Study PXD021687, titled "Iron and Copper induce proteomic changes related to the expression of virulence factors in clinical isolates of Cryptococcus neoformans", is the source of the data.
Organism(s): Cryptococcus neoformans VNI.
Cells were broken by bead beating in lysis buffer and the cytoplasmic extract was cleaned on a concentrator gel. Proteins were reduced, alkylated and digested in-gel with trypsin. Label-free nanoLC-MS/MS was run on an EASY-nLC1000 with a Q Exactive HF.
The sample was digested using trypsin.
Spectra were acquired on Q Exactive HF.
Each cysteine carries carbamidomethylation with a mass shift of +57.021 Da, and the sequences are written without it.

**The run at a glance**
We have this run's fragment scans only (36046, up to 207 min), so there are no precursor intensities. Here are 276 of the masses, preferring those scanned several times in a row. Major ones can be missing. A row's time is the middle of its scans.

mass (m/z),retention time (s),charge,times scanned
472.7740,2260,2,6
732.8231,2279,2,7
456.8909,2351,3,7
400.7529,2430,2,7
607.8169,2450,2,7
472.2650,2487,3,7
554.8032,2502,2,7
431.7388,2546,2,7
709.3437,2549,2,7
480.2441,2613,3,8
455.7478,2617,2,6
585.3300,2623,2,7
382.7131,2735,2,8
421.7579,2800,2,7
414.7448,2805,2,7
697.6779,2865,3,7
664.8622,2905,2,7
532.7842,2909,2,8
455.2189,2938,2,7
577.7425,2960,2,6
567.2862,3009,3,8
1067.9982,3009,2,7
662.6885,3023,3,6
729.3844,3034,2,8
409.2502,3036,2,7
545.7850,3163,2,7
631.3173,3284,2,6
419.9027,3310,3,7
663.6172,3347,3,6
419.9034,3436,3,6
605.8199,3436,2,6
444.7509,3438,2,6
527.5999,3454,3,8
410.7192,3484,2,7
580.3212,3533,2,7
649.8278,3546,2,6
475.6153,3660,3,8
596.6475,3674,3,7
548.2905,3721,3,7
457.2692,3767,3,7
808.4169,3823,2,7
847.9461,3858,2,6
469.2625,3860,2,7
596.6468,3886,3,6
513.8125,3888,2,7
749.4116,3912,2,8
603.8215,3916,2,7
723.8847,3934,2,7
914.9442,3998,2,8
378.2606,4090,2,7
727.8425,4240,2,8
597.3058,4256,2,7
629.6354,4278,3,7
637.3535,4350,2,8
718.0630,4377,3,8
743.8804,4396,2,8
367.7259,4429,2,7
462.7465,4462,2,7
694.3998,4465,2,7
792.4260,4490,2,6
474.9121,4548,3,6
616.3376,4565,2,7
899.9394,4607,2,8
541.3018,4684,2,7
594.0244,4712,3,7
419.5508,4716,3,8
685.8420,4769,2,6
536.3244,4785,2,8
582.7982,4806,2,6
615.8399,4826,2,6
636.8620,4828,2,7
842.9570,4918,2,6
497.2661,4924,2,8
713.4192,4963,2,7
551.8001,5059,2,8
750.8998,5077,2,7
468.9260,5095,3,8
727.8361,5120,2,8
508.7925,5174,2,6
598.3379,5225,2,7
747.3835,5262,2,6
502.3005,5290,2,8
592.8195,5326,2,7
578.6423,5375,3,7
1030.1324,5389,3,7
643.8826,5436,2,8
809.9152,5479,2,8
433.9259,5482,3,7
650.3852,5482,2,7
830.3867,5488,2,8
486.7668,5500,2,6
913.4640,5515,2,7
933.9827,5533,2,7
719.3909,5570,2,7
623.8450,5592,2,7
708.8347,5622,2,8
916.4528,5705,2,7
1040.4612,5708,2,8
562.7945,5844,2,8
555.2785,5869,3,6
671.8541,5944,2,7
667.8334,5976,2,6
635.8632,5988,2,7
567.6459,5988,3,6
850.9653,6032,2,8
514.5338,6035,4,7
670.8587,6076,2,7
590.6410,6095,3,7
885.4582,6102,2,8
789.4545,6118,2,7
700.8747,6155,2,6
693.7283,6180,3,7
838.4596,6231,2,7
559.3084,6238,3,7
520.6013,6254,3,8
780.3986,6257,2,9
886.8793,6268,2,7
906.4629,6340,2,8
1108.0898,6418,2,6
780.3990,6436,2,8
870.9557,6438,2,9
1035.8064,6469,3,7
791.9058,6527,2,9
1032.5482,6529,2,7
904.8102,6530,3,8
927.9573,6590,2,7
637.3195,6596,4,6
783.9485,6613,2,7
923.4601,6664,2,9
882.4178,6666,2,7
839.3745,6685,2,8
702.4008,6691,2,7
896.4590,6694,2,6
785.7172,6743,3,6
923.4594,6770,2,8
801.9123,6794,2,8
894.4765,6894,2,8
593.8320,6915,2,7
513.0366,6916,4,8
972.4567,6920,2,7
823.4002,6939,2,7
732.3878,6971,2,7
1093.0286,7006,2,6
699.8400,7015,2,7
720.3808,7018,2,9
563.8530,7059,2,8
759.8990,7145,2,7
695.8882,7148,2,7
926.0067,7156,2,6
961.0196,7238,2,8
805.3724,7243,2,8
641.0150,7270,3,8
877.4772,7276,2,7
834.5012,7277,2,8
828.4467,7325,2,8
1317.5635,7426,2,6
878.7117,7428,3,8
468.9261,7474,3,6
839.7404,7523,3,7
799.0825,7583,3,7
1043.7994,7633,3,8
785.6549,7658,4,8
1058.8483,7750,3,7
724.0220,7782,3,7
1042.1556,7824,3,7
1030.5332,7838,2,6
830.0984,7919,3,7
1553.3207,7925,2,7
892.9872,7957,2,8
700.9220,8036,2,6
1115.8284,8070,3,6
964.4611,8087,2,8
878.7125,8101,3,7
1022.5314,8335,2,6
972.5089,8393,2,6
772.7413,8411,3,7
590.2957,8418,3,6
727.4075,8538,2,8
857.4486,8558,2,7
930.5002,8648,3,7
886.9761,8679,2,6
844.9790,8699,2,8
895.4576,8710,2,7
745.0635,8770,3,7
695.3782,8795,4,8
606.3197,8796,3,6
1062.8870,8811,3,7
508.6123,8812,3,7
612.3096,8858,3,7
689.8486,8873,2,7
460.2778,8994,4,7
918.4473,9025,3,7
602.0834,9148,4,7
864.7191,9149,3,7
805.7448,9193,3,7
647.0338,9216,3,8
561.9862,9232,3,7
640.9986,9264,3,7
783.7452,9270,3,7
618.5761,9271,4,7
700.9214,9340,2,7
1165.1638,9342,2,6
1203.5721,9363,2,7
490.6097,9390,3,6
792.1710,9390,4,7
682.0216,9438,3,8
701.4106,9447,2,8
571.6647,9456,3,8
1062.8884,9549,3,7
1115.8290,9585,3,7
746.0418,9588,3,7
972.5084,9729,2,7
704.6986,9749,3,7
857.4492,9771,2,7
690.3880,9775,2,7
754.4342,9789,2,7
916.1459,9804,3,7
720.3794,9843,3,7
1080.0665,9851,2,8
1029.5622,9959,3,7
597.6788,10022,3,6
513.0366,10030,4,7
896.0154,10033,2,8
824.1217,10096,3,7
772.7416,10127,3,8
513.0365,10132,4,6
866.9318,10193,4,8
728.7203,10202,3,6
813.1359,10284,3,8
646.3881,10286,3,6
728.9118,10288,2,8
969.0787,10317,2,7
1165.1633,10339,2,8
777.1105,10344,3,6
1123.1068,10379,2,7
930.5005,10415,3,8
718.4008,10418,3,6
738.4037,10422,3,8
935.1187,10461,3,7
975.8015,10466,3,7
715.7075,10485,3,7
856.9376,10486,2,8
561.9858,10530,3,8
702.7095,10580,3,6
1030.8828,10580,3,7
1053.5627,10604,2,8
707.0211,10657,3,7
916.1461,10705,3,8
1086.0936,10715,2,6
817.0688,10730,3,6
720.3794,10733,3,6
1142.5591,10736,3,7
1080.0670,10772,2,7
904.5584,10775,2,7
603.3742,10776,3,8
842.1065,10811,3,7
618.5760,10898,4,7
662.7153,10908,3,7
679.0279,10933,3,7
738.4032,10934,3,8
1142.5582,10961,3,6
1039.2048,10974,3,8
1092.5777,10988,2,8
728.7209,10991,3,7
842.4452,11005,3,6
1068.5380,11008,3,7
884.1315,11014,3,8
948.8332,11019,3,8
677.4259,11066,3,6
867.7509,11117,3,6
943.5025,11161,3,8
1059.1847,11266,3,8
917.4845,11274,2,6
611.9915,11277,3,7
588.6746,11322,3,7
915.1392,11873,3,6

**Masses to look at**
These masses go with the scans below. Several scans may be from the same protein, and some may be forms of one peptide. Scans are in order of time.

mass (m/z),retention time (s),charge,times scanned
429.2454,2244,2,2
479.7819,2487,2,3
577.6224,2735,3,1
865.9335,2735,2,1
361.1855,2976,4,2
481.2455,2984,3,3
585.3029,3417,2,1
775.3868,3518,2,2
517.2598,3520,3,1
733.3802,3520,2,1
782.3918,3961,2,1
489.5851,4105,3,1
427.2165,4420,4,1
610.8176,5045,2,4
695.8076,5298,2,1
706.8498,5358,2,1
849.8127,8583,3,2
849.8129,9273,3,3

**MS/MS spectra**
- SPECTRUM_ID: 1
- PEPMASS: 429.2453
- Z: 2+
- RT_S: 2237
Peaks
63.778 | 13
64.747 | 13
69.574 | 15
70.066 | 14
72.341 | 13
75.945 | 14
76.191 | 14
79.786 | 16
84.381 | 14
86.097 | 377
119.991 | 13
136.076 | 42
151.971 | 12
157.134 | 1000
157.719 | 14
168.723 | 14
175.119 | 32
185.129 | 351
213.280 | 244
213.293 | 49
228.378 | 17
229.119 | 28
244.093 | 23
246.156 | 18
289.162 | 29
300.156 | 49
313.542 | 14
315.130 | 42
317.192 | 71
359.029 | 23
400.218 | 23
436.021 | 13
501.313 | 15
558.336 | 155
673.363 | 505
Ion assignments:
- 157.13: a2
- 673.36: y7
- 86.10: L/I immonium
- 185.13: b2
- 558.34: y6
- 317.19: y3
- 300.16: b3
- 175.12: y1
- 229.12: int(ID)
- 244.09: int(DGA)
- 246.16: y2
- 501.31: y5
Candidate peptides:
- AIDGALAAR (0.99)

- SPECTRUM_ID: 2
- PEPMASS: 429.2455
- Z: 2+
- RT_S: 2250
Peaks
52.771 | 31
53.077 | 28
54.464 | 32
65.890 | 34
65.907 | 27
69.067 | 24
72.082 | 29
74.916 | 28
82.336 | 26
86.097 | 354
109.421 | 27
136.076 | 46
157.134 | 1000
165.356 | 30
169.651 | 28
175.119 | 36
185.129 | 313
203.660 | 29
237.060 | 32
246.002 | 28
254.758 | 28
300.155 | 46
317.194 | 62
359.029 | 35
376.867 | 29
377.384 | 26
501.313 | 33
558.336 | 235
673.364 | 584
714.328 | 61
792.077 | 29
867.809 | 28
Same precursor as scan 1 and at about the same time. The peaks in common include scan 1's b2, b3, y1, y3, y5, y6 and y7.
Ion assignments:
- 157.13: a2
- 673.36: y7
- 86.10: L/I immonium
- 185.13: b2
- 558.34: y6
- 317.19: y3
- 300.16: b3
- 175.12: y1
- 501.31: y5
Candidate peptides:
- AIDGALAAR (0.99)

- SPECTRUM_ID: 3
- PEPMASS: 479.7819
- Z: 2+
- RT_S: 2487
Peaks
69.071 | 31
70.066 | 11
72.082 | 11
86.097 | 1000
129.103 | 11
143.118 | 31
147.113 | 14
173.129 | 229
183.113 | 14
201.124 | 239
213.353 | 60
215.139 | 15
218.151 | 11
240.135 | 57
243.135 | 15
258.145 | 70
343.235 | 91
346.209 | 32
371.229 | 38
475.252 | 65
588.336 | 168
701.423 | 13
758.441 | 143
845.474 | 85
Ion assignments:
- 86.10: L/I immonium
- 201.12: b2
- 173.13: a2
- 588.34: y5
- 758.44: y7
- 343.24: a4
- 845.47: y8
- 258.15: b3
- 475.25: y4
- 240.14: b3-H2O
- 371.23: b4
- 346.21: y3
- 243.14: int(IE)
- 215.14: int(IE-CO)
- 183.11: b2-H2O
- 147.11: y1
- 701.42: y6
- 218.15: y2
- 129.10: y1-H2O
Candidate peptides:
- ISGIIEQAK (0.99)

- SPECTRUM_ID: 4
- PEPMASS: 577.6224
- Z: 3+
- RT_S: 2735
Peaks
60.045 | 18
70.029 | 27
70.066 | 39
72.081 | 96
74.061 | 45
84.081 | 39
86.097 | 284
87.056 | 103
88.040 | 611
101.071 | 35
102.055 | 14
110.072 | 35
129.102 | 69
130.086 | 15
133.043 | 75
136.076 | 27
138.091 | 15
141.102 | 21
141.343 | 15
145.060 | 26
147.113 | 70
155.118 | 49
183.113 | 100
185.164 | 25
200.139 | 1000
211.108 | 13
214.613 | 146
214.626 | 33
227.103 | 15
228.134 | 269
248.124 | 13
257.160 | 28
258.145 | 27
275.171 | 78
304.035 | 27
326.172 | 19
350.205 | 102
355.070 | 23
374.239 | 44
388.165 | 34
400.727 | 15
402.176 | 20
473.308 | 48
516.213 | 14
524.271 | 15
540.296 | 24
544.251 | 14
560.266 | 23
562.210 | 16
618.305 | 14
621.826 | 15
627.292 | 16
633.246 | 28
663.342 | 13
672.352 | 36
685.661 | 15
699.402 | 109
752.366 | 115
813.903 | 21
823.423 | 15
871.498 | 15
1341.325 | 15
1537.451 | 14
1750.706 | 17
Ion assignments:
- 200.14: a2
- 86.10: L/I immonium
- 228.13: b2
- 752.37: y13²⁺
- 699.40: y6
- 87.06: a1
- 350.21: y6²⁺
- 72.08: V immonium
- 275.17: y2
- 133.04: C(cam) immonium
- 147.11: y1
- 129.10: y1-H2O
- 473.31: y4
- 74.06: y1²⁺
- 374.24: y3
- 70.07: P immonium
- 84.08: K-NH3 immonium
- 672.35: y12²⁺
- 101.07: Q immonium
- 110.07: H immonium
- 388.17: b3
- 257.16: y2-H2O
- 136.08: Y immonium
- 258.15: y2-NH3
- 540.30: y10²⁺
- 402.18: int(TYH)
- 326.17: int(PEV)
- 562.21: int(CTYH)
- 400.73: y7²⁺
- 130.09: y1-NH3
- 621.83: y11²⁺
- 138.09: y2²⁺
- 227.10: int(PE)
- 102.06: E immonium
- 211.11: b2-NH3
- 663.34: y12-H2O²⁺
Candidate peptides:
- NLCTYHAATPEVVQK (0.99)

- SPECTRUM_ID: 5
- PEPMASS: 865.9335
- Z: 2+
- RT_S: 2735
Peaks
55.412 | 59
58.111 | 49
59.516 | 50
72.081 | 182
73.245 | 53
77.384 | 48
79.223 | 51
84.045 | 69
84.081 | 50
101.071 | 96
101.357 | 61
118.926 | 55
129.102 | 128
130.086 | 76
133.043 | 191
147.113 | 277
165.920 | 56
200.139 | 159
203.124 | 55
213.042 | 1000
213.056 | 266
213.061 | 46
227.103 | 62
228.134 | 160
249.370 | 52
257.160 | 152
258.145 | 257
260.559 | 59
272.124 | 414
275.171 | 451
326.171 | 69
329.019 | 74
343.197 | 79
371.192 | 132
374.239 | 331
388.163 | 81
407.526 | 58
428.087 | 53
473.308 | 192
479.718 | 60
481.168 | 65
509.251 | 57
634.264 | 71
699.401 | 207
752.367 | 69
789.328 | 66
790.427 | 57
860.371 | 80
Same neutral mass as scan 4, in a different charge state and at about the same time. Recurring here: scan 4's b2, b3, y1, y2, y3, y4, y6 and y13²⁺.
Ion assignments:
- 275.17: y2
- 374.24: y3
- 147.11: y1
- 258.15: y2-NH3
- 699.40: y6
- 473.31: y4
- 133.04: C(cam) immonium
- 72.08: V immonium
- 228.13: b2
- 200.14: a2
- 257.16: y2-H2O
- 129.10: y1-H2O
- 101.07: Q immonium
- 388.16: b3
- 860.37: b7
- 130.09: y1-NH3
- 634.26: b5-H2O
- 84.05: E-H2O immonium
- 752.37: y13²⁺
- 326.17: int(PEV)
- 789.33: b6
- 227.10: int(PE)
- 84.08: K-NH3 immonium
Candidate peptides:
- NLCTYHAATPEVVQK (0.99)

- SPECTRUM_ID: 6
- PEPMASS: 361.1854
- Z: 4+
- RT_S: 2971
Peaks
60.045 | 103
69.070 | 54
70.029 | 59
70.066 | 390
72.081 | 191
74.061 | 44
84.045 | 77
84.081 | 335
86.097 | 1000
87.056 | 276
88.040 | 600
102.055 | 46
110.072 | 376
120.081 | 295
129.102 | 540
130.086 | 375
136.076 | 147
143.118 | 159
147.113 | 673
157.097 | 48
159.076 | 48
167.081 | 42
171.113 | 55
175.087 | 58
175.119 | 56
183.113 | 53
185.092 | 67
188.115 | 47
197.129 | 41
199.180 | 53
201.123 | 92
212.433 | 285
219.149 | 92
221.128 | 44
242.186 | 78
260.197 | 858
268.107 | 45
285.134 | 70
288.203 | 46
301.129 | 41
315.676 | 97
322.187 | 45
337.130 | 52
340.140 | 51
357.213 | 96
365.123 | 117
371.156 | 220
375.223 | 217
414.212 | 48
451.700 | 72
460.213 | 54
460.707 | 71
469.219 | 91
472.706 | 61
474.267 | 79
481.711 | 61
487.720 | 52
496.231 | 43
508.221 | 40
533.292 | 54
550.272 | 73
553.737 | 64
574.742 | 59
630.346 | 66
Ion assignments:
- 86.10: L/I immonium
- 260.20: y2
- 147.11: y1
- 88.04: D immonium
- 129.10: y1-H2O
- 70.07: P immonium
- 110.07: H immonium
- 130.09: y1-NH3
- 84.08: K-NH3 immonium
- 120.08: F immonium
- 87.06: a1
- 371.16: int(PSAD)
- 375.22: y3
- 136.08: Y immonium
- 60.05: S immonium
- 315.68: y6²⁺
- 357.21: y3-H2O
- 242.19: y2-H2O
- 285.13: int(FH)
- 185.09: int(PS)
- 630.35: y6
- 533.29: y5
- 414.21: int(HLY)
- 159.08: int(SA)
- 157.10: int(PS-CO)
- 188.12: y3²⁺
- 74.06: y1²⁺
- 167.08: int(PS-H2O)
- 301.13: int(YH)
Candidate peptides:
- NFHLYHPSADIK (0.90)

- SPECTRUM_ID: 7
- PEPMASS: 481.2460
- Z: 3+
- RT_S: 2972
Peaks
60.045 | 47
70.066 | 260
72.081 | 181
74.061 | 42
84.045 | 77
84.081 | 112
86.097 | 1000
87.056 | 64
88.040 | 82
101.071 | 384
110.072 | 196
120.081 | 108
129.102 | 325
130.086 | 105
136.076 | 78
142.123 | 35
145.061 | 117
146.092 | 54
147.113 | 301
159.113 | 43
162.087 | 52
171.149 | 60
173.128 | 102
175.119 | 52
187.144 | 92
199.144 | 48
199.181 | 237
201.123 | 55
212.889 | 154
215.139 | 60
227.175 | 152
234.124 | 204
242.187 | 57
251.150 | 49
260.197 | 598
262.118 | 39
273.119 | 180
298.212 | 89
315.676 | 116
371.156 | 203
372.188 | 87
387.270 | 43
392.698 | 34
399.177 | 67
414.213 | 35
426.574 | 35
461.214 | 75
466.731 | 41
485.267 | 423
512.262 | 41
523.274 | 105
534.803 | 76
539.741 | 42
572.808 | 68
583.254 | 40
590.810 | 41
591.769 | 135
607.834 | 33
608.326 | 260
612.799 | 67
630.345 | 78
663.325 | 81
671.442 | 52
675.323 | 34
Same neutral mass as scan 6, at another charge and at about the same time. Recurring here: that scan's y1, y1²⁺, y2, y6 and y6²⁺.
Ion assignments:
- 86.10: L/I immonium
- 260.20: y2
- 129.10: y1-H2O
- 147.11: y1
- 70.07: P immonium
- 234.12: a2
- 371.16: int(PSAD)
- 110.07: H immonium
- 591.77: b10²⁺
- 315.68: y6²⁺
- 84.08: K-NH3 immonium
- 120.08: F immonium
- 130.09: y1-NH3
- 88.04: D immonium
- 136.08: Y immonium
- 630.35: y6
- 399.18: b3
- 87.06: a1
- 242.19: y2-H2O
- 251.15: int(HL)
- 60.05: S immonium
- 74.06: y1²⁺
- 590.81: y10²⁺
- 512.26: b4
- 583.25: b10-NH3²⁺
- 262.12: b2
- 414.21: int(HLY)
- 675.32: b5
Candidate peptides:
- NFHLYHPSADIK (0.99)

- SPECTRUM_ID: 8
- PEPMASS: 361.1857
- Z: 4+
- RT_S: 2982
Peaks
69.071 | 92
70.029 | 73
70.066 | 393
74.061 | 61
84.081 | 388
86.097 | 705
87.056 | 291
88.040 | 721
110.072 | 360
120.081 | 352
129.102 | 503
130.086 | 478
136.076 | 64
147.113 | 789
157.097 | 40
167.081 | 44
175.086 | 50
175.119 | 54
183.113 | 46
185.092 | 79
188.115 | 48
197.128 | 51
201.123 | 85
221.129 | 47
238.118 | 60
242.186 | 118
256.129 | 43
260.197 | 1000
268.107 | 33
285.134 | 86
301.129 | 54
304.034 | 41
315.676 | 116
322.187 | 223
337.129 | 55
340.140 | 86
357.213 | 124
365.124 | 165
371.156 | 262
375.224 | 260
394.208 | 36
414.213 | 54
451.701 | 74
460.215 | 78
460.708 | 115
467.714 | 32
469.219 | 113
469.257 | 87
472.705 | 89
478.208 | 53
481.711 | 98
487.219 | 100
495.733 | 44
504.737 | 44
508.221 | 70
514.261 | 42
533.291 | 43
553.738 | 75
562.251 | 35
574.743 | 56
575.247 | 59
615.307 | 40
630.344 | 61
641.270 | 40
The same precursor as scan 6 and at about the same time. Shared peaks include scan 6's y1, y1²⁺, y2, y3, y3²⁺, y5, y6 and y6²⁺.
Ion assignments:
- 260.20: y2
- 147.11: y1
- 88.04: D immonium
- 86.10: L/I immonium
- 129.10: y1-H2O
- 130.09: y1-NH3
- 70.07: P immonium
- 84.08: K-NH3 immonium
- 110.07: H immonium
- 120.08: F immonium
- 87.06: a1
- 371.16: int(PSAD)
- 375.22: y3
- 357.21: y3-H2O
- 242.19: y2-H2O
- 315.68: y6²⁺
- 285.13: int(FH)
- 185.09: int(PS)
- 136.08: Y immonium
- 630.34: y6
- 74.06: y1²⁺
- 238.12: int(PSA-H2O)
- 414.21: int(HLY)
- 301.13: int(YH)
- 188.12: y3²⁺
- 167.08: int(PS-H2O)
- 533.29: y5
- 256.13: int(PSA)
- 157.10: int(PS-CO)
- 394.21: y10³⁺
Candidate peptides:
- NFHLYHPSADIK (0.99)

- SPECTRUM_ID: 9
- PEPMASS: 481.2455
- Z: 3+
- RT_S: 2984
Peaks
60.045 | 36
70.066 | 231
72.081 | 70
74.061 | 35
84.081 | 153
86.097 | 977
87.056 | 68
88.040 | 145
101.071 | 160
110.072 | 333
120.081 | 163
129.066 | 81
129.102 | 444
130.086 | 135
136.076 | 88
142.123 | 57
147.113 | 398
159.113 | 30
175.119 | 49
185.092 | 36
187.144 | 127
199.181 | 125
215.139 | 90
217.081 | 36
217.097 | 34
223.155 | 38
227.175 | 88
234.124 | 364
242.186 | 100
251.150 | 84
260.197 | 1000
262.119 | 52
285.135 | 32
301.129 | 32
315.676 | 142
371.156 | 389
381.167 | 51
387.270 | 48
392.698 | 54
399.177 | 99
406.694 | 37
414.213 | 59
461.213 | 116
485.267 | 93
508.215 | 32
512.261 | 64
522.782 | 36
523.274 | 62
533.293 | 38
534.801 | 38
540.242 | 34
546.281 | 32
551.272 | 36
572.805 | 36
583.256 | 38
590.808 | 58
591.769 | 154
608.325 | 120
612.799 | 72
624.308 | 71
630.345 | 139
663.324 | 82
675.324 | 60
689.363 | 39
Same neutral mass as scan 8, at another charge and at about the same time. Shared peaks include that scan's y1, y1²⁺, y2, y5, y6 and y6²⁺.
Ion assignments:
- 260.20: y2
- 86.10: L/I immonium
- 129.10: y1-H2O
- 147.11: y1
- 371.16: int(PSAD)
- 234.12: a2
- 110.07: H immonium
- 70.07: P immonium
- 120.08: F immonium
- 591.77: b10²⁺
- 84.08: K-NH3 immonium
- 88.04: D immonium
- 315.68: y6²⁺
- 630.35: y6
- 130.09: y1-NH3
- 242.19: y2-H2O
- 399.18: b3
- 136.08: Y immonium
- 251.15: int(HL)
- 87.06: a1
- 512.26: b4
- 675.32: b5
- 414.21: int(HLY)
- 590.81: y10²⁺
- 262.12: b2
- 381.17: b3-H2O
- 583.26: b10-NH3²⁺
- 533.29: y5
- 223.16: int(HL-CO)
- 406.69: b6²⁺
- 60.05: S immonium
- 185.09: int(PS)
- 551.27: int(HLYH)
- 74.06: y1²⁺
- 301.13: int(YH)
- 285.14: int(FH)
Candidate peptides:
- NFHLYHPSADIK (0.99)

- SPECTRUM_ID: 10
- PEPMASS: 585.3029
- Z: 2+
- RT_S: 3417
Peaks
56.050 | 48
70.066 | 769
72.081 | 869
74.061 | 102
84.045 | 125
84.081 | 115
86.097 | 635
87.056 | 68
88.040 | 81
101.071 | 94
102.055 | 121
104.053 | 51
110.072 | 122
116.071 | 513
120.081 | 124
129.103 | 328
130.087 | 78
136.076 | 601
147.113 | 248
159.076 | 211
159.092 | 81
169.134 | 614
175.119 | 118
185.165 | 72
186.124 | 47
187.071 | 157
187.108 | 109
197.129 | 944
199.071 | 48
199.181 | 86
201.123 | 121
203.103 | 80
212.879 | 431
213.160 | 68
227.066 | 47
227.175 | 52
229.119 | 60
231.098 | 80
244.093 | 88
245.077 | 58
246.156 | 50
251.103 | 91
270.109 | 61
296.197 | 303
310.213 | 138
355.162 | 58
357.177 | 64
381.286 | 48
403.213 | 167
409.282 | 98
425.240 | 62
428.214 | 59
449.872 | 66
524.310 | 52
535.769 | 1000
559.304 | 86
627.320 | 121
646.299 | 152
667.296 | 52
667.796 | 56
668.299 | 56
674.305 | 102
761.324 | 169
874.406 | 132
Ion assignments:
- 535.77: y9²⁺
- 197.13: b2
- 72.08: V immonium
- 70.07: P immonium
- 86.10: L/I immonium
- 169.13: a2
- 296.20: b3
- 761.32: y6
- 403.21: y3
- 646.30: y5
- 310.21: int(PVI)
- 874.41: y7
- 84.05: E-H2O immonium
- 201.12: int(ID-CO)
- 102.06: E immonium
- 175.12: y1
- 409.28: b4
- 244.09: int(NE)
- 88.04: D immonium
- 185.17: int(VI-CO)
- 87.06: N immonium
- 213.16: int(VI)
- 425.24: int(PVID)
- 229.12: int(ID)
- 524.31: b5
- 104.05: M immonium
- 381.29: a4
Candidate peptides:
- VPVIDNEPMR (0.99)

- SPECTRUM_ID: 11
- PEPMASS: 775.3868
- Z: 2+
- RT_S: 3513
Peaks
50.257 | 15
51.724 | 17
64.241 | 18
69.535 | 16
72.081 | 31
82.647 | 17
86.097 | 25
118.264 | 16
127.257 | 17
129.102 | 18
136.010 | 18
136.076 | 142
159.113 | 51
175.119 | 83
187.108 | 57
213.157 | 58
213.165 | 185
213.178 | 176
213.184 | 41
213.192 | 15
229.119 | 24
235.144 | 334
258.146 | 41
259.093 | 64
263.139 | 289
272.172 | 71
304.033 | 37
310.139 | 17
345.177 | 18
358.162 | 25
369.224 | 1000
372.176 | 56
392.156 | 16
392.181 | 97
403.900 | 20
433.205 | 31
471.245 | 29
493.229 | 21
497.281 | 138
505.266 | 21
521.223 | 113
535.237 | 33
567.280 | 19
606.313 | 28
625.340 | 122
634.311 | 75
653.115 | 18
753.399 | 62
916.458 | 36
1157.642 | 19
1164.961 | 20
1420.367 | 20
Ion assignments:
- 369.22: y3
- 235.14: a2
- 263.14: b2
- 136.08: Y immonium
- 497.28: y4
- 625.34: y5
- 521.22: b4
- 392.18: b3
- 175.12: y1
- 634.31: b5
- 272.17: y2
- 259.09: int(EE)
- 753.40: y6
- 372.18: int(EEL)
- 916.46: y7
- 535.24: int(EELY)
- 72.08: V immonium
- 471.25: int(VEEL)
- 606.31: a5
- 358.16: int(VEE)
- 86.10: L/I immonium
- 229.12: int(VE)
- 493.23: a4
Candidate peptides:
- YVEELYQQQPPR (0.99)

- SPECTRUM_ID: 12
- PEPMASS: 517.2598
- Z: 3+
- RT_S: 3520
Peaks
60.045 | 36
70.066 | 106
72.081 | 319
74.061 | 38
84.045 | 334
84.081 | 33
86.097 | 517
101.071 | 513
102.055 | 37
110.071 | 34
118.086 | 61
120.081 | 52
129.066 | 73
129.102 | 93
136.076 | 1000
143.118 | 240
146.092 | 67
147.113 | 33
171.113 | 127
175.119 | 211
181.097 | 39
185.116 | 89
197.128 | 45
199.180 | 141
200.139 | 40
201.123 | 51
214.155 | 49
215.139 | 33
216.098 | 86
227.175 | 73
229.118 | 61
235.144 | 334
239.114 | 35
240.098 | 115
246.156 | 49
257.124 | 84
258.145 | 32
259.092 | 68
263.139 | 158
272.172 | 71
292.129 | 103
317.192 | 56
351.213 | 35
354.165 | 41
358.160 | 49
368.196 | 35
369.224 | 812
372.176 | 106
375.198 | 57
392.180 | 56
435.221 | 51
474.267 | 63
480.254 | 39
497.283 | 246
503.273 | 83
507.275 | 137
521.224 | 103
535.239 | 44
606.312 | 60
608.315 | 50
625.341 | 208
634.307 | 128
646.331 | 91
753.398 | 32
Same neutral mass as scan 11, at another charge and at about the same time. The peaks in common include that scan's b4, b5, y1, y2, y3, y4, y5 and y6.
Ion assignments:
- 136.08: Y immonium
- 369.22: y3
- 86.10: L/I immonium
- 101.07: Q immonium
- 84.05: E-H2O immonium
- 235.14: a2
- 72.08: V immonium
- 497.28: y4
- 175.12: y1
- 625.34: y5
- 263.14: b2
- 634.31: b5
- 70.07: P immonium
- 372.18: int(EEL)
- 292.13: int(YQ)
- 521.22: b4
- 185.12: y3²⁺
- 257.12: int(QQ)
- 272.17: y2
- 259.09: int(EE)
- 229.12: int(VE)
- 606.31: a5
- 392.18: b3
- 201.12: int(VE-CO)
- 608.32: y5-NH3
- 358.16: int(VEE)
- 535.24: int(EELY)
- 354.17: int(EEL-H2O)
- 480.25: y4-NH3
- 102.06: E immonium
- 351.21: y3-H2O
- 753.40: y6
Candidate peptides:
- YVEELYQQQPPR (0.99)

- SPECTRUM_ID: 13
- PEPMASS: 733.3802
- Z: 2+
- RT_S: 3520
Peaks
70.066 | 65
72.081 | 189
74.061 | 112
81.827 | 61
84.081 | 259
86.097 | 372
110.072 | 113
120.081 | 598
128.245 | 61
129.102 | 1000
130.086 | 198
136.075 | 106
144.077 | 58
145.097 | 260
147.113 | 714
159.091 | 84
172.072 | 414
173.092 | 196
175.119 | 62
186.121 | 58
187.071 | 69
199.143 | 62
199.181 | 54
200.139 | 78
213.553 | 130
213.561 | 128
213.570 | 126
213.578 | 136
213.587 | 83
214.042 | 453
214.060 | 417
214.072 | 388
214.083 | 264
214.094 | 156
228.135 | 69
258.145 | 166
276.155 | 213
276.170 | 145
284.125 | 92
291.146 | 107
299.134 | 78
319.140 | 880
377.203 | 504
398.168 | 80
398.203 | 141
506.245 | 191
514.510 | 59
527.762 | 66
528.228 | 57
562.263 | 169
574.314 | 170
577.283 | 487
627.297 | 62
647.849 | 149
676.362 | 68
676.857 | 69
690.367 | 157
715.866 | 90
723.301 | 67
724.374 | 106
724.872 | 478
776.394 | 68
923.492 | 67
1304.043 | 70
Ion assignments:
- 129.10: y1-H2O
- 319.14: b3
- 147.11: y1
- 120.08: F immonium
- 377.20: y3
- 577.28: y5
- 724.87: parent-NH3²⁺
- 172.07: b2
- 86.10: L/I immonium
- 84.08: K-NH3 immonium
- 276.16: y2
- 130.09: y1-NH3
- 506.25: y4
- 574.31: y10²⁺
- 562.26: b5
- 258.15: y2-H2O
- 690.37: y6
- 647.85: y11²⁺
- 276.17: int(FK)
- 74.06: T immonium
- 291.15: a3
- 724.37: parent-H2O²⁺
- 676.36: y12²⁺
- 776.39: b7
- 144.08: a2
Candidate peptides:
- NGFKDTLIAETEK (0.99)

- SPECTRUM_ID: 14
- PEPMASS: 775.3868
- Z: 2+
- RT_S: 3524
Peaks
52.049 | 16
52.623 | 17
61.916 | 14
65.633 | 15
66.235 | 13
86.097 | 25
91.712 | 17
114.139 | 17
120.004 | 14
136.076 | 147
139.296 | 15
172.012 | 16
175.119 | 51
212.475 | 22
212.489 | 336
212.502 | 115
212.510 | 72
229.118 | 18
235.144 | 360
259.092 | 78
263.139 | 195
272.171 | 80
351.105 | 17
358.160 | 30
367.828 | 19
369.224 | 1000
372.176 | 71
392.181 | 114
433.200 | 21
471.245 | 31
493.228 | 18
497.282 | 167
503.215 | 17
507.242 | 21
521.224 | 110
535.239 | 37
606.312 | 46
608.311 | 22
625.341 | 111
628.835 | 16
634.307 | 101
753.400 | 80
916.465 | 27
Same precursor as scan 11 and at about the same time. Shared peaks include that scan's b5, y1, y2, y3, y4, y5, y6 and y7.
Ion assignments:
- 369.22: y3
- 235.14: a2
- 263.14: b2
- 497.28: y4
- 136.08: Y immonium
- 392.18: b3
- 625.34: y5
- 521.22: b4
- 634.31: b5
- 272.17: y2
- 753.40: y6
- 259.09: int(EE)
- 372.18: int(EEL)
- 175.12: y1
- 606.31: a5
- 535.24: int(EELY)
- 471.25: int(VEEL)
- 358.16: int(VEE)
- 916.47: y7
- 86.10: L/I immonium
- 608.31: y5-NH3
- 493.23: a4
- 229.12: int(VE)
- 503.22: b4-H2O
Candidate peptides:
- YVEELYQQQPPR (0.99)

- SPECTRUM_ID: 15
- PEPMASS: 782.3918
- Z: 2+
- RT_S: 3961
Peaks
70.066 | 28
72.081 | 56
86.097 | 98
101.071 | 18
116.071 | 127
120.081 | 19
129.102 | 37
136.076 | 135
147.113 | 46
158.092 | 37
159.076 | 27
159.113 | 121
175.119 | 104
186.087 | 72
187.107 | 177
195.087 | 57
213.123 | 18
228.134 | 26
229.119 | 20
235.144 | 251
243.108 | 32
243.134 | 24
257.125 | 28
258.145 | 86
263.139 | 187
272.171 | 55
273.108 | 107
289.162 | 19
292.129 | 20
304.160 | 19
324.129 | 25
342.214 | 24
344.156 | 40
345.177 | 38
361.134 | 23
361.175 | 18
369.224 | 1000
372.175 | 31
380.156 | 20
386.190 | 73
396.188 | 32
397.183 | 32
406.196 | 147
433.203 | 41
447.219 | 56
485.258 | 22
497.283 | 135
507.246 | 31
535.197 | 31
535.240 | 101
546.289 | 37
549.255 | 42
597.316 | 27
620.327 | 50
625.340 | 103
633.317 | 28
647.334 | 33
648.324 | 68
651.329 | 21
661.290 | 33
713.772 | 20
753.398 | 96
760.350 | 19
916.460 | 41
Relative to scan 11, this peptide measures about 14.01 Da heavier. The peaks in common include scan 11's b2, y1, y2, y3, y4, y5, y6 and y7. Moved by the same mass: scan 11's b3 to 406.20, b4 to 535.24, b5 to 648.32.
Ion assignments:
- 369.22: y3
- 235.14: a2
- 263.14: b2
- 406.20: b3
- 136.08: Y immonium
- 497.28: y4
- 273.11: int(E[Methyl]E)
- 175.12: y1
- 625.34: y5
- 535.24: b4
- 86.10: L/I immonium
- 753.40: y6
- 386.19: int(E[Methyl]EL)
- 648.32: b5
- 72.08: V immonium
- 272.17: y2
- 620.33: a5
- 549.26: int(E[Methyl]ELY)
- 916.46: y7
- 158.09: y1-NH3
- 507.25: a4
- 372.18: int(VE[Methyl]E)
- 70.07: P immonium
- 257.13: int(QQ)
- 243.13: int(VE[Methyl])
- 485.26: int(VE[Methyl]EL)
- 651.33: y10²⁺
- 292.13: int(YQ)
- 101.07: Q immonium
Candidate peptides:
- YVE[Methyl]ELYQQQPPR (0.85)
- something else (0.15)

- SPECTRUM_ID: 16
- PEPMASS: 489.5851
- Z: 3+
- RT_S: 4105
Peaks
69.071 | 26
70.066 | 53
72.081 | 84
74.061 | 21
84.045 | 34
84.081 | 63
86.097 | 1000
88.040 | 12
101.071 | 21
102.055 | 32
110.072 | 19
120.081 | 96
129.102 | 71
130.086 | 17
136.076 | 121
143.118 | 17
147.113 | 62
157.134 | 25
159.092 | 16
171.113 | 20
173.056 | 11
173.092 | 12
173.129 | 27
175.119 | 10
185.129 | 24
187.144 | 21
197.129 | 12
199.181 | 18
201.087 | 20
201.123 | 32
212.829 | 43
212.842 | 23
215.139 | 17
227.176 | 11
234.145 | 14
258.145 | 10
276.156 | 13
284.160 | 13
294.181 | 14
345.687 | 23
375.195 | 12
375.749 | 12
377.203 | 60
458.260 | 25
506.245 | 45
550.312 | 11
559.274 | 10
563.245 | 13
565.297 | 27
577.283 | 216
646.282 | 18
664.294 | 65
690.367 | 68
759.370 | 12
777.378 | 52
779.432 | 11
Relative to scan 13, the neutral mass is about 0.99 Da heavier. The peaks in common include scan 13's y1, y2, y3, y4, y5 and y6. Shifted by that mass: scan 13's b2 to 173.06, b5 to 563.25, b7 to 777.38.
Ion assignments:
- 86.10: L/I immonium
- 577.28: y5
- 120.08: F immonium
- 129.10: y1-H2O
- 690.37: y6
- 664.29: b6
- 84.08: K-NH3 immonium
- 147.11: y1
- 377.20: y3
- 777.38: b7
- 506.25: y4
- 84.05: E-H2O immonium
- 102.06: E immonium
- 458.26: int(KDTL)
- 157.13: int(IA-CO)
- 185.13: int(IA)
- 345.69: y6²⁺
- 187.14: int(TL-CO)
- 74.06: y1²⁺
- 201.09: int(AE)
- 646.28: b6-H2O
- 199.18: int(LI-CO)
- 215.14: int(TL)
- 130.09: y1-NH3
- 563.25: b5
- 276.16: y2
- 197.13: int(TL-H2O)
- 173.09: int(AE-CO)
- 88.04: a1
- 759.37: b7-H2O
- 173.06: b2
- 227.18: int(LI)
- 559.27: y5-H2O
- 258.15: y2-H2O
Candidate peptides:
- N[Deamidated]GFKDTLIAETEK (0.98)

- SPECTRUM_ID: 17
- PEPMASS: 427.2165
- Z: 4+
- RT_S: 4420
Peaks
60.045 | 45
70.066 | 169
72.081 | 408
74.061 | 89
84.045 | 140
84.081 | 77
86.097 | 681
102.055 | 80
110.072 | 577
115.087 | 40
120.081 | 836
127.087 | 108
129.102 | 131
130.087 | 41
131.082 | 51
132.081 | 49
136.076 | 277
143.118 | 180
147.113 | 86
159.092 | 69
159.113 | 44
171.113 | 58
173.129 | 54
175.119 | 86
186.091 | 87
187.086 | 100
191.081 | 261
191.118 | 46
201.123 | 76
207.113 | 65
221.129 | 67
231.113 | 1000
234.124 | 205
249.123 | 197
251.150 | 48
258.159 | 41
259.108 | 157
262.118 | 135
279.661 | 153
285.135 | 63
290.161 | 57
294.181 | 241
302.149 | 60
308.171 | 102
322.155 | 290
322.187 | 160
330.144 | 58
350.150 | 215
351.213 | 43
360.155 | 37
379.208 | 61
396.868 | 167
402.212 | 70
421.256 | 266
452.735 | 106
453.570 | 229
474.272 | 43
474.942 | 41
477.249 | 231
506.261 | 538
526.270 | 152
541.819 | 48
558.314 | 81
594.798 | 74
Ion assignments:
- 120.08: F immonium
- 86.10: L/I immonium
- 110.07: H immonium
- 72.08: V immonium
- 421.26: y3
- 477.25: y13³⁺
- 453.57: y12³⁺
- 249.12: a2
- 143.12: int(GL-CO)
- 396.87: y10³⁺
- 322.19: y2
- 259.11: b2-H2O
- 279.66: y4²⁺
- 526.27: y9²⁺
- 84.05: E-H2O immonium
- 452.74: y8²⁺
- 308.17: int(GLH)
- 74.06: T immonium
- 175.12: y1
- 558.31: y4
- 102.06: a1
- 594.80: y10²⁺
- 402.21: y7²⁺
- 285.14: int(HF)
- 379.21: int(AGLH)
- 330.14: b3-H2O
- 171.11: int(GL)
- 251.15: int(LH)
- 60.05: S immonium
Candidate peptides:
- EFAGLHFTGSTHVFR (0.99)

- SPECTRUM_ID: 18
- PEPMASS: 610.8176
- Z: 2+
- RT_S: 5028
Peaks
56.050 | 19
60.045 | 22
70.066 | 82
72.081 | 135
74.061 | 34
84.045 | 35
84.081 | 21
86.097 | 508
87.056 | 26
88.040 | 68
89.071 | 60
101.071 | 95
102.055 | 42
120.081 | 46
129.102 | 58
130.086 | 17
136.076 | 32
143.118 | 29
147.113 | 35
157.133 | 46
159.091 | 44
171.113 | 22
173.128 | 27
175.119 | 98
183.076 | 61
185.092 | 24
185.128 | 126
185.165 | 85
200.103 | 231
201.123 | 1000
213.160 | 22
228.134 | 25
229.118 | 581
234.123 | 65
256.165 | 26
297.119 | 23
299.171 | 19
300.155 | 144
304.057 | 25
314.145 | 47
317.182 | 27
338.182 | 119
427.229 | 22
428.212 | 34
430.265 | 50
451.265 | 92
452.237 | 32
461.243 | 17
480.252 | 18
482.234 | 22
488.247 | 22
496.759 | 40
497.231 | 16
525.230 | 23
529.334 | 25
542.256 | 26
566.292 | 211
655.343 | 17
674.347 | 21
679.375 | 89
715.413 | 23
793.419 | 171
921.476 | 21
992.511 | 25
Ion assignments:
- 201.12: a2
- 229.12: b2
- 86.10: L/I immonium
- 200.10: int(AQ)
- 566.29: y4
- 793.42: y6
- 300.16: b3
- 185.13: int(IA)
- 338.18: y2
- 175.12: y1
- 101.07: Q immonium
- 451.27: y3
- 679.38: y5
- 88.04: a1
- 314.15: int(AQN)
- 157.13: int(IA-CO)
- 496.76: y8²⁺
- 84.05: Q-NH3 immonium
- 428.21: b4
- 136.08: Y immonium
- 452.24: y7-H2O²⁺
- 542.26: b5
- 87.06: N immonium
- 992.51: y8
- 228.13: int(NL)
- 525.23: b5-NH3
- 427.23: int(IAQN)
- 488.25: y8-NH3²⁺
- 921.48: y7
- 655.34: b6
- 461.24: y7²⁺
Candidate peptides:
- DIAQNLDIYR (0.99)

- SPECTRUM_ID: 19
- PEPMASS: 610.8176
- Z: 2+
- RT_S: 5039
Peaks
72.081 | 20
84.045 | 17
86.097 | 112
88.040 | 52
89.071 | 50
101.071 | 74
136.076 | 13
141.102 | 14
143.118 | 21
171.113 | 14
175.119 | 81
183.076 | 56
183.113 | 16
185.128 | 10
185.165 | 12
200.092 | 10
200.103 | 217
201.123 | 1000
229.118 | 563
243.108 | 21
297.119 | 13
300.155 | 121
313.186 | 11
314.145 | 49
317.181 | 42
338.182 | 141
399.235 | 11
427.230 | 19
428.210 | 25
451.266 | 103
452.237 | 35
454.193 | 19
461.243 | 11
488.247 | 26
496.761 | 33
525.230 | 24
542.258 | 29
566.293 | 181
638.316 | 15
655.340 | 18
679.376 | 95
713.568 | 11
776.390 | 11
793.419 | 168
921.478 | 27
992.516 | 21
Same precursor as scan 18 and at about the same time. Recurring here: scan 18's y3, y4, y5, y6, y7, y7²⁺, y8 and y8²⁺.
Ion assignments:
- 201.12: a2
- 229.12: b2
- 200.10: int(AQ)
- 566.29: y4
- 793.42: y6
- 338.18: y2
- 300.16: b3
- 86.10: L/I immonium
- 451.27: y3
- 679.38: y5
- 175.12: y1
- 101.07: Q immonium
- 88.04: a1
- 314.15: int(AQN)
- 452.24: y7-H2O²⁺
- 496.76: y8²⁺
- 542.26: b5
- 921.48: y7
- 488.25: y8-NH3²⁺
- 428.21: b4
- 525.23: b5-NH3
- 243.11: int(QN)
- 992.52: y8
- 427.23: int(IAQN)
- 655.34: b6
- 84.05: Q-NH3 immonium
- 638.32: b6-NH3
- 136.08: Y immonium
- 776.39: y6-NH3
- 461.24: y7²⁺
- 313.19: int(IAQ)
- 185.13: int(IA)
Candidate peptides:
- DIAQNLDIYR (0.99)

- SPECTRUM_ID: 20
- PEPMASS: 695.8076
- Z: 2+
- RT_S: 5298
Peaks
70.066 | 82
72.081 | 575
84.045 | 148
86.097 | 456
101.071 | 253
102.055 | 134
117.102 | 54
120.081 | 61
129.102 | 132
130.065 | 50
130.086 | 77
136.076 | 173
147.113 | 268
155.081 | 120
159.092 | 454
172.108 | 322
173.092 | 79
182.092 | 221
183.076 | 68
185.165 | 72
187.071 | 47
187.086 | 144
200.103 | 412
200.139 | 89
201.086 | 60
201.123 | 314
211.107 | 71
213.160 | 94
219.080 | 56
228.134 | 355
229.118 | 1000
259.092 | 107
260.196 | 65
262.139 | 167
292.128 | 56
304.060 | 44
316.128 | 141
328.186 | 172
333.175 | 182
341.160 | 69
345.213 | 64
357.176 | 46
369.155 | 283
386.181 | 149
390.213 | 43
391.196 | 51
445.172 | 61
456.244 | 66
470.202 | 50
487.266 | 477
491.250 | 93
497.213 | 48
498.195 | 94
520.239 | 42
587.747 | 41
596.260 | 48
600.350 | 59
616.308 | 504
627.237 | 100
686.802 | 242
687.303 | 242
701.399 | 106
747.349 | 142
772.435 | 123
Ion assignments:
- 616.31: y5
- 159.09: W immonium
- 200.10: b2
- 172.11: a2
- 369.16: b3-NH3
- 147.11: y1
- 101.07: a1
- 687.30: parent-H2O²⁺ M+1
- 686.80: parent-H2O²⁺
- 182.09: b2-H2O
- 333.18: y3
- 262.14: y2
- 386.18: b3
- 84.05: E-H2O immonium
- 747.35: y6
- 316.13: int(WE)
- 102.06: E immonium
- 129.10: y1-H2O
- 259.09: int(EE)
- 627.24: b5-NH3
- 498.20: b4-NH3
- 70.07: P immonium
- 130.09: y1-NH3
- 183.08: b2-NH3
- 445.17: int(WEE)
- 470.20: int(PWAD)
- 497.21: b4-H2O
- 596.26: y9²⁺
- 187.07: int(AD)
- 587.75: y9-NH3²⁺
Candidate peptides:
- QAWEEMPWADK (0.99)
Apparently also in the isolation window: VEVQYATLPGWK, 2+, precursor 695.87. Ions: b2 229.12, b3 328.19, y3 390.21, b4 456.24, y4 487.27, y5 600.35, y6 701.40, y7 772.44

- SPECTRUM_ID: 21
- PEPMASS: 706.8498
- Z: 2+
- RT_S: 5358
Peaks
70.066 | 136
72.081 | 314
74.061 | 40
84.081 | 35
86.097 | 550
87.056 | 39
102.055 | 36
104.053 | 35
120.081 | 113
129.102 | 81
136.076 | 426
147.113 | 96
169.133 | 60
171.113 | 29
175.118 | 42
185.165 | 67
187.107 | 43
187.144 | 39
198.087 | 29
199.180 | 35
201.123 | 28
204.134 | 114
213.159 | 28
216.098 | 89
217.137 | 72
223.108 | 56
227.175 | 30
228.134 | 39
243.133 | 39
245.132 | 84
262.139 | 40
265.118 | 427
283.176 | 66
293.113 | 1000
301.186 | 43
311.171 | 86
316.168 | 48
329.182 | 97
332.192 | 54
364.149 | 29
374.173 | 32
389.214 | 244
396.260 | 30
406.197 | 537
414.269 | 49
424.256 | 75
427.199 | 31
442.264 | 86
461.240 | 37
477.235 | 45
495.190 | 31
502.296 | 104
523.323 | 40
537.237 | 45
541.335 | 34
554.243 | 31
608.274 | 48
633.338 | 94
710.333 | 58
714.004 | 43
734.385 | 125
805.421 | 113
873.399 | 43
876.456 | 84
Ion assignments:
- 293.11: b2
- 86.10: L/I immonium
- 406.20: b3
- 265.12: a2
- 136.08: Y immonium
- 389.21: y4
- 734.39: y7
- 204.13: y2
- 805.42: y8
- 502.30: y5
- 147.11: y1
- 633.34: y6
- 245.13: int(LM)
- 876.46: y9
- 129.10: y1-H2O
- 217.14: int(LM-CO)
- 332.19: y3
- 608.27: b5
- 316.17: int(LMA)
- 537.24: b4
- 187.11: y2-NH3
- 74.06: T immonium
- 243.13: int(EL)
- 102.06: E immonium
- 84.08: K-NH3 immonium
- 104.05: M immonium
- 374.17: int(ELM)
- 171.11: int(LG)
Candidate peptides:
- YELMAATMLGQGK (0.99)
Apparently also in the isolation window: GGTLLVYGVYEDK, 2+, precursor 707.36. Ions: b3 216.10, y2 262.14, b4 329.18, b5 442.26, b6 541.34, y4 554.24, y6 710.33, y7 873.40

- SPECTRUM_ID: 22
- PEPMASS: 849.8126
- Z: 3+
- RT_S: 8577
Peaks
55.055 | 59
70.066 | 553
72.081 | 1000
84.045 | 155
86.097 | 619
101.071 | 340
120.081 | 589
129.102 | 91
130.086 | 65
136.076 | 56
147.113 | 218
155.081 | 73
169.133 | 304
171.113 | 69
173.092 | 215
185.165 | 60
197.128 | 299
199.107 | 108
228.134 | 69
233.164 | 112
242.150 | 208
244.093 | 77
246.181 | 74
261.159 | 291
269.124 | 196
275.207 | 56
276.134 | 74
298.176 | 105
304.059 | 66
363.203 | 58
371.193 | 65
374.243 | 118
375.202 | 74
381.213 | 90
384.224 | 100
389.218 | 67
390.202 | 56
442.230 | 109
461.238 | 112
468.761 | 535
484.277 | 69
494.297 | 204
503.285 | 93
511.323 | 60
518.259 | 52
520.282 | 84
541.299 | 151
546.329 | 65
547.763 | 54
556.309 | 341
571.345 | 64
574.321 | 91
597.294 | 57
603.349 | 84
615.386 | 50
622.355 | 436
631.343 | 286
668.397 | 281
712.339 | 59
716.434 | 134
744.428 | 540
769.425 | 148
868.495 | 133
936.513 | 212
Ion assignments:
- 72.08: V immonium
- 86.10: L/I immonium
- 120.08: F immonium
- 70.07: P immonium
- 744.43: b7
- 468.76: y9²⁺
- 622.36: int(PPSVIQ)
- 556.31: b5-H2O
- 101.07: Q immonium
- 169.13: int(VP-CO)
- 197.13: int(VP)
- 261.16: b2
- 631.34: b6
- 668.40: y6
- 147.11: y1
- 936.51: y9
- 242.15: int(IQ)
- 494.30: int(PPSVI)
- 269.12: int(PGN)
- 84.05: E-H2O immonium
- 716.43: a7
- 374.24: b3
- 233.16: a2
- 461.24: int(FLEA)
- 503.29: b4
- 129.10: y1-H2O
- 574.32: b5
- 381.21: int(PPSV)
- 603.35: a6
- 246.18: y2
- 375.20: int(QFV)
- 276.13: int(QF)
- 155.08: int(PG)
- 171.11: int(GL)
- 389.22: int(IQF)
- 130.09: y1-NH3
- 371.19: int(LEAG)
- 546.33: a5
- 571.35: y5
- 390.20: int(FLE)
Candidate peptides:
- IFLEAGLPPSVIQFVPGNPPEVVK (0.90)

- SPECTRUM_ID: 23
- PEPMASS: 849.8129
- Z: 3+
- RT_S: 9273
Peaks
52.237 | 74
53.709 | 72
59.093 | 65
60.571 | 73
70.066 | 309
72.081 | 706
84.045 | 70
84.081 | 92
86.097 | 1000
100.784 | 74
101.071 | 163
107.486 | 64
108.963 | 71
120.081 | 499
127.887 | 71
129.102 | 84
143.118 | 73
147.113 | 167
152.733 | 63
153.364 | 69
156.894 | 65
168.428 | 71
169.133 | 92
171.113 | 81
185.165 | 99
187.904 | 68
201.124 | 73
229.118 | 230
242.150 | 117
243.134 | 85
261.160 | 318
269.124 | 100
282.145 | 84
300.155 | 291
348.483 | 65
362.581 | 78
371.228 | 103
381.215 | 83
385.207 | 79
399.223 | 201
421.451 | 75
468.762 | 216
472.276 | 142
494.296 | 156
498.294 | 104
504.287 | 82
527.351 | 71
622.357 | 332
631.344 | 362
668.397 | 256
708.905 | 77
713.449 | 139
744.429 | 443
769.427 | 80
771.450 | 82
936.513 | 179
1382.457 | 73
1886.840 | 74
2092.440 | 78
Same precursor as scan 22, but 12 min later. The peaks in common include that scan's b2, b6, b7, y1, y6, y9 and y9²⁺.
Ion assignments:
- 86.10: L/I immonium
- 72.08: V immonium
- 120.08: F immonium
- 744.43: b7
- 631.34: b6
- 622.36: int(PPSVIQ)
- 261.16: b2
- 70.07: P immonium
- 668.40: y6
- 229.12: int(EV)
- 468.76: y9²⁺
- 936.51: y9
- 147.11: y1
- 101.07: Q immonium
- 494.30: int(PPSVI)
- 242.15: int(IQ)
- 269.12: int(PGN)
- 84.08: K-NH3 immonium
- 243.13: int(LE)
- 129.10: y1-H2O
- 282.15: int(PPS)
- 381.22: int(PPSV)
- 171.11: int(GL)
- 143.12: int(GL-CO)
- 201.12: int(EV-CO)
- 84.05: E-H2O immonium
Candidate peptides:
- IFLEAGLPPSVIQFVPGNPPEVVK (0.90)

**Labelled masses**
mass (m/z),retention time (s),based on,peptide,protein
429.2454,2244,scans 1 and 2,AIDGALAAR,Multifunctional fusion protein (J9W469)
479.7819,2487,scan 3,ISGIIEQAK,Multifunctional fusion protein (J9W469)
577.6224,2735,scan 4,NLCTYHAATPEVVQK,Multifunctional fusion protein (J9W469)
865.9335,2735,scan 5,NLCTYHAATPEVVQK,Multifunctional fusion protein (J9W469)
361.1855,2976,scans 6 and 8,NFHLYHPSADIK,Multifunctional fusion protein (J9W469)
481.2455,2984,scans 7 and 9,NFHLYHPSADIK,Multifunctional fusion protein (J9W469)
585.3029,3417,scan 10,VPVIDNEPMR,Multifunctional fusion protein (J9W469)
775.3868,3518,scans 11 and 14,YVEELYQQQPPR,Multifunctional fusion protein (J9W469)
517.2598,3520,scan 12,YVEELYQQQPPR,Multifunctional fusion protein (J9W469)
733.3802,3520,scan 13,NGFKDTLIAETEK,Multifunctional fusion protein (J9W469)
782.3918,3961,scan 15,YVE[Methyl]ELYQQQPPR,Multifunctional fusion protein (J9W469)
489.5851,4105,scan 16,N[Deamidated]GFKDTLIAETEK,Multifunctional fusion protein (J9W469)
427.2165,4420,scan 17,EFAGLHFTGSTHVFR,Multifunctional fusion protein (J9W469)
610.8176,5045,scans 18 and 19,DIAQNLDIYR,Multifunctional fusion protein (J9W469)
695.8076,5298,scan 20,QAWEEMPWADK,Multifunctional fusion protein (J9W469)
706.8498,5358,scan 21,YELMAATMLGQGK,Multifunctional fusion protein (J9W469)
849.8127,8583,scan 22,IFLEAGLPPSVIQFVPGNPPEVVK,Multifunctional fusion protein (J9W469)
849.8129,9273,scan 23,IFLEAGLPPSVIQFVPGNPPEVVK,Multifunctional fusion protein (J9W469)

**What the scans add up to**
- Scans 1, 2, 3, 4, 5, 6, 7, 8, 9, 10, 11, 12, 13, 14, 15, 16, 17, 18, 19, 20, 21, 22 and 23: 12 peptides of Multifunctional fusion protein (CNAG_05602, J9W469). These scans cover residues 10-19, 72-106, 123-135, 158-169, 231-254, 261-275, 280-289, 302-313, 346-358 and 383-391 of its 546 residues.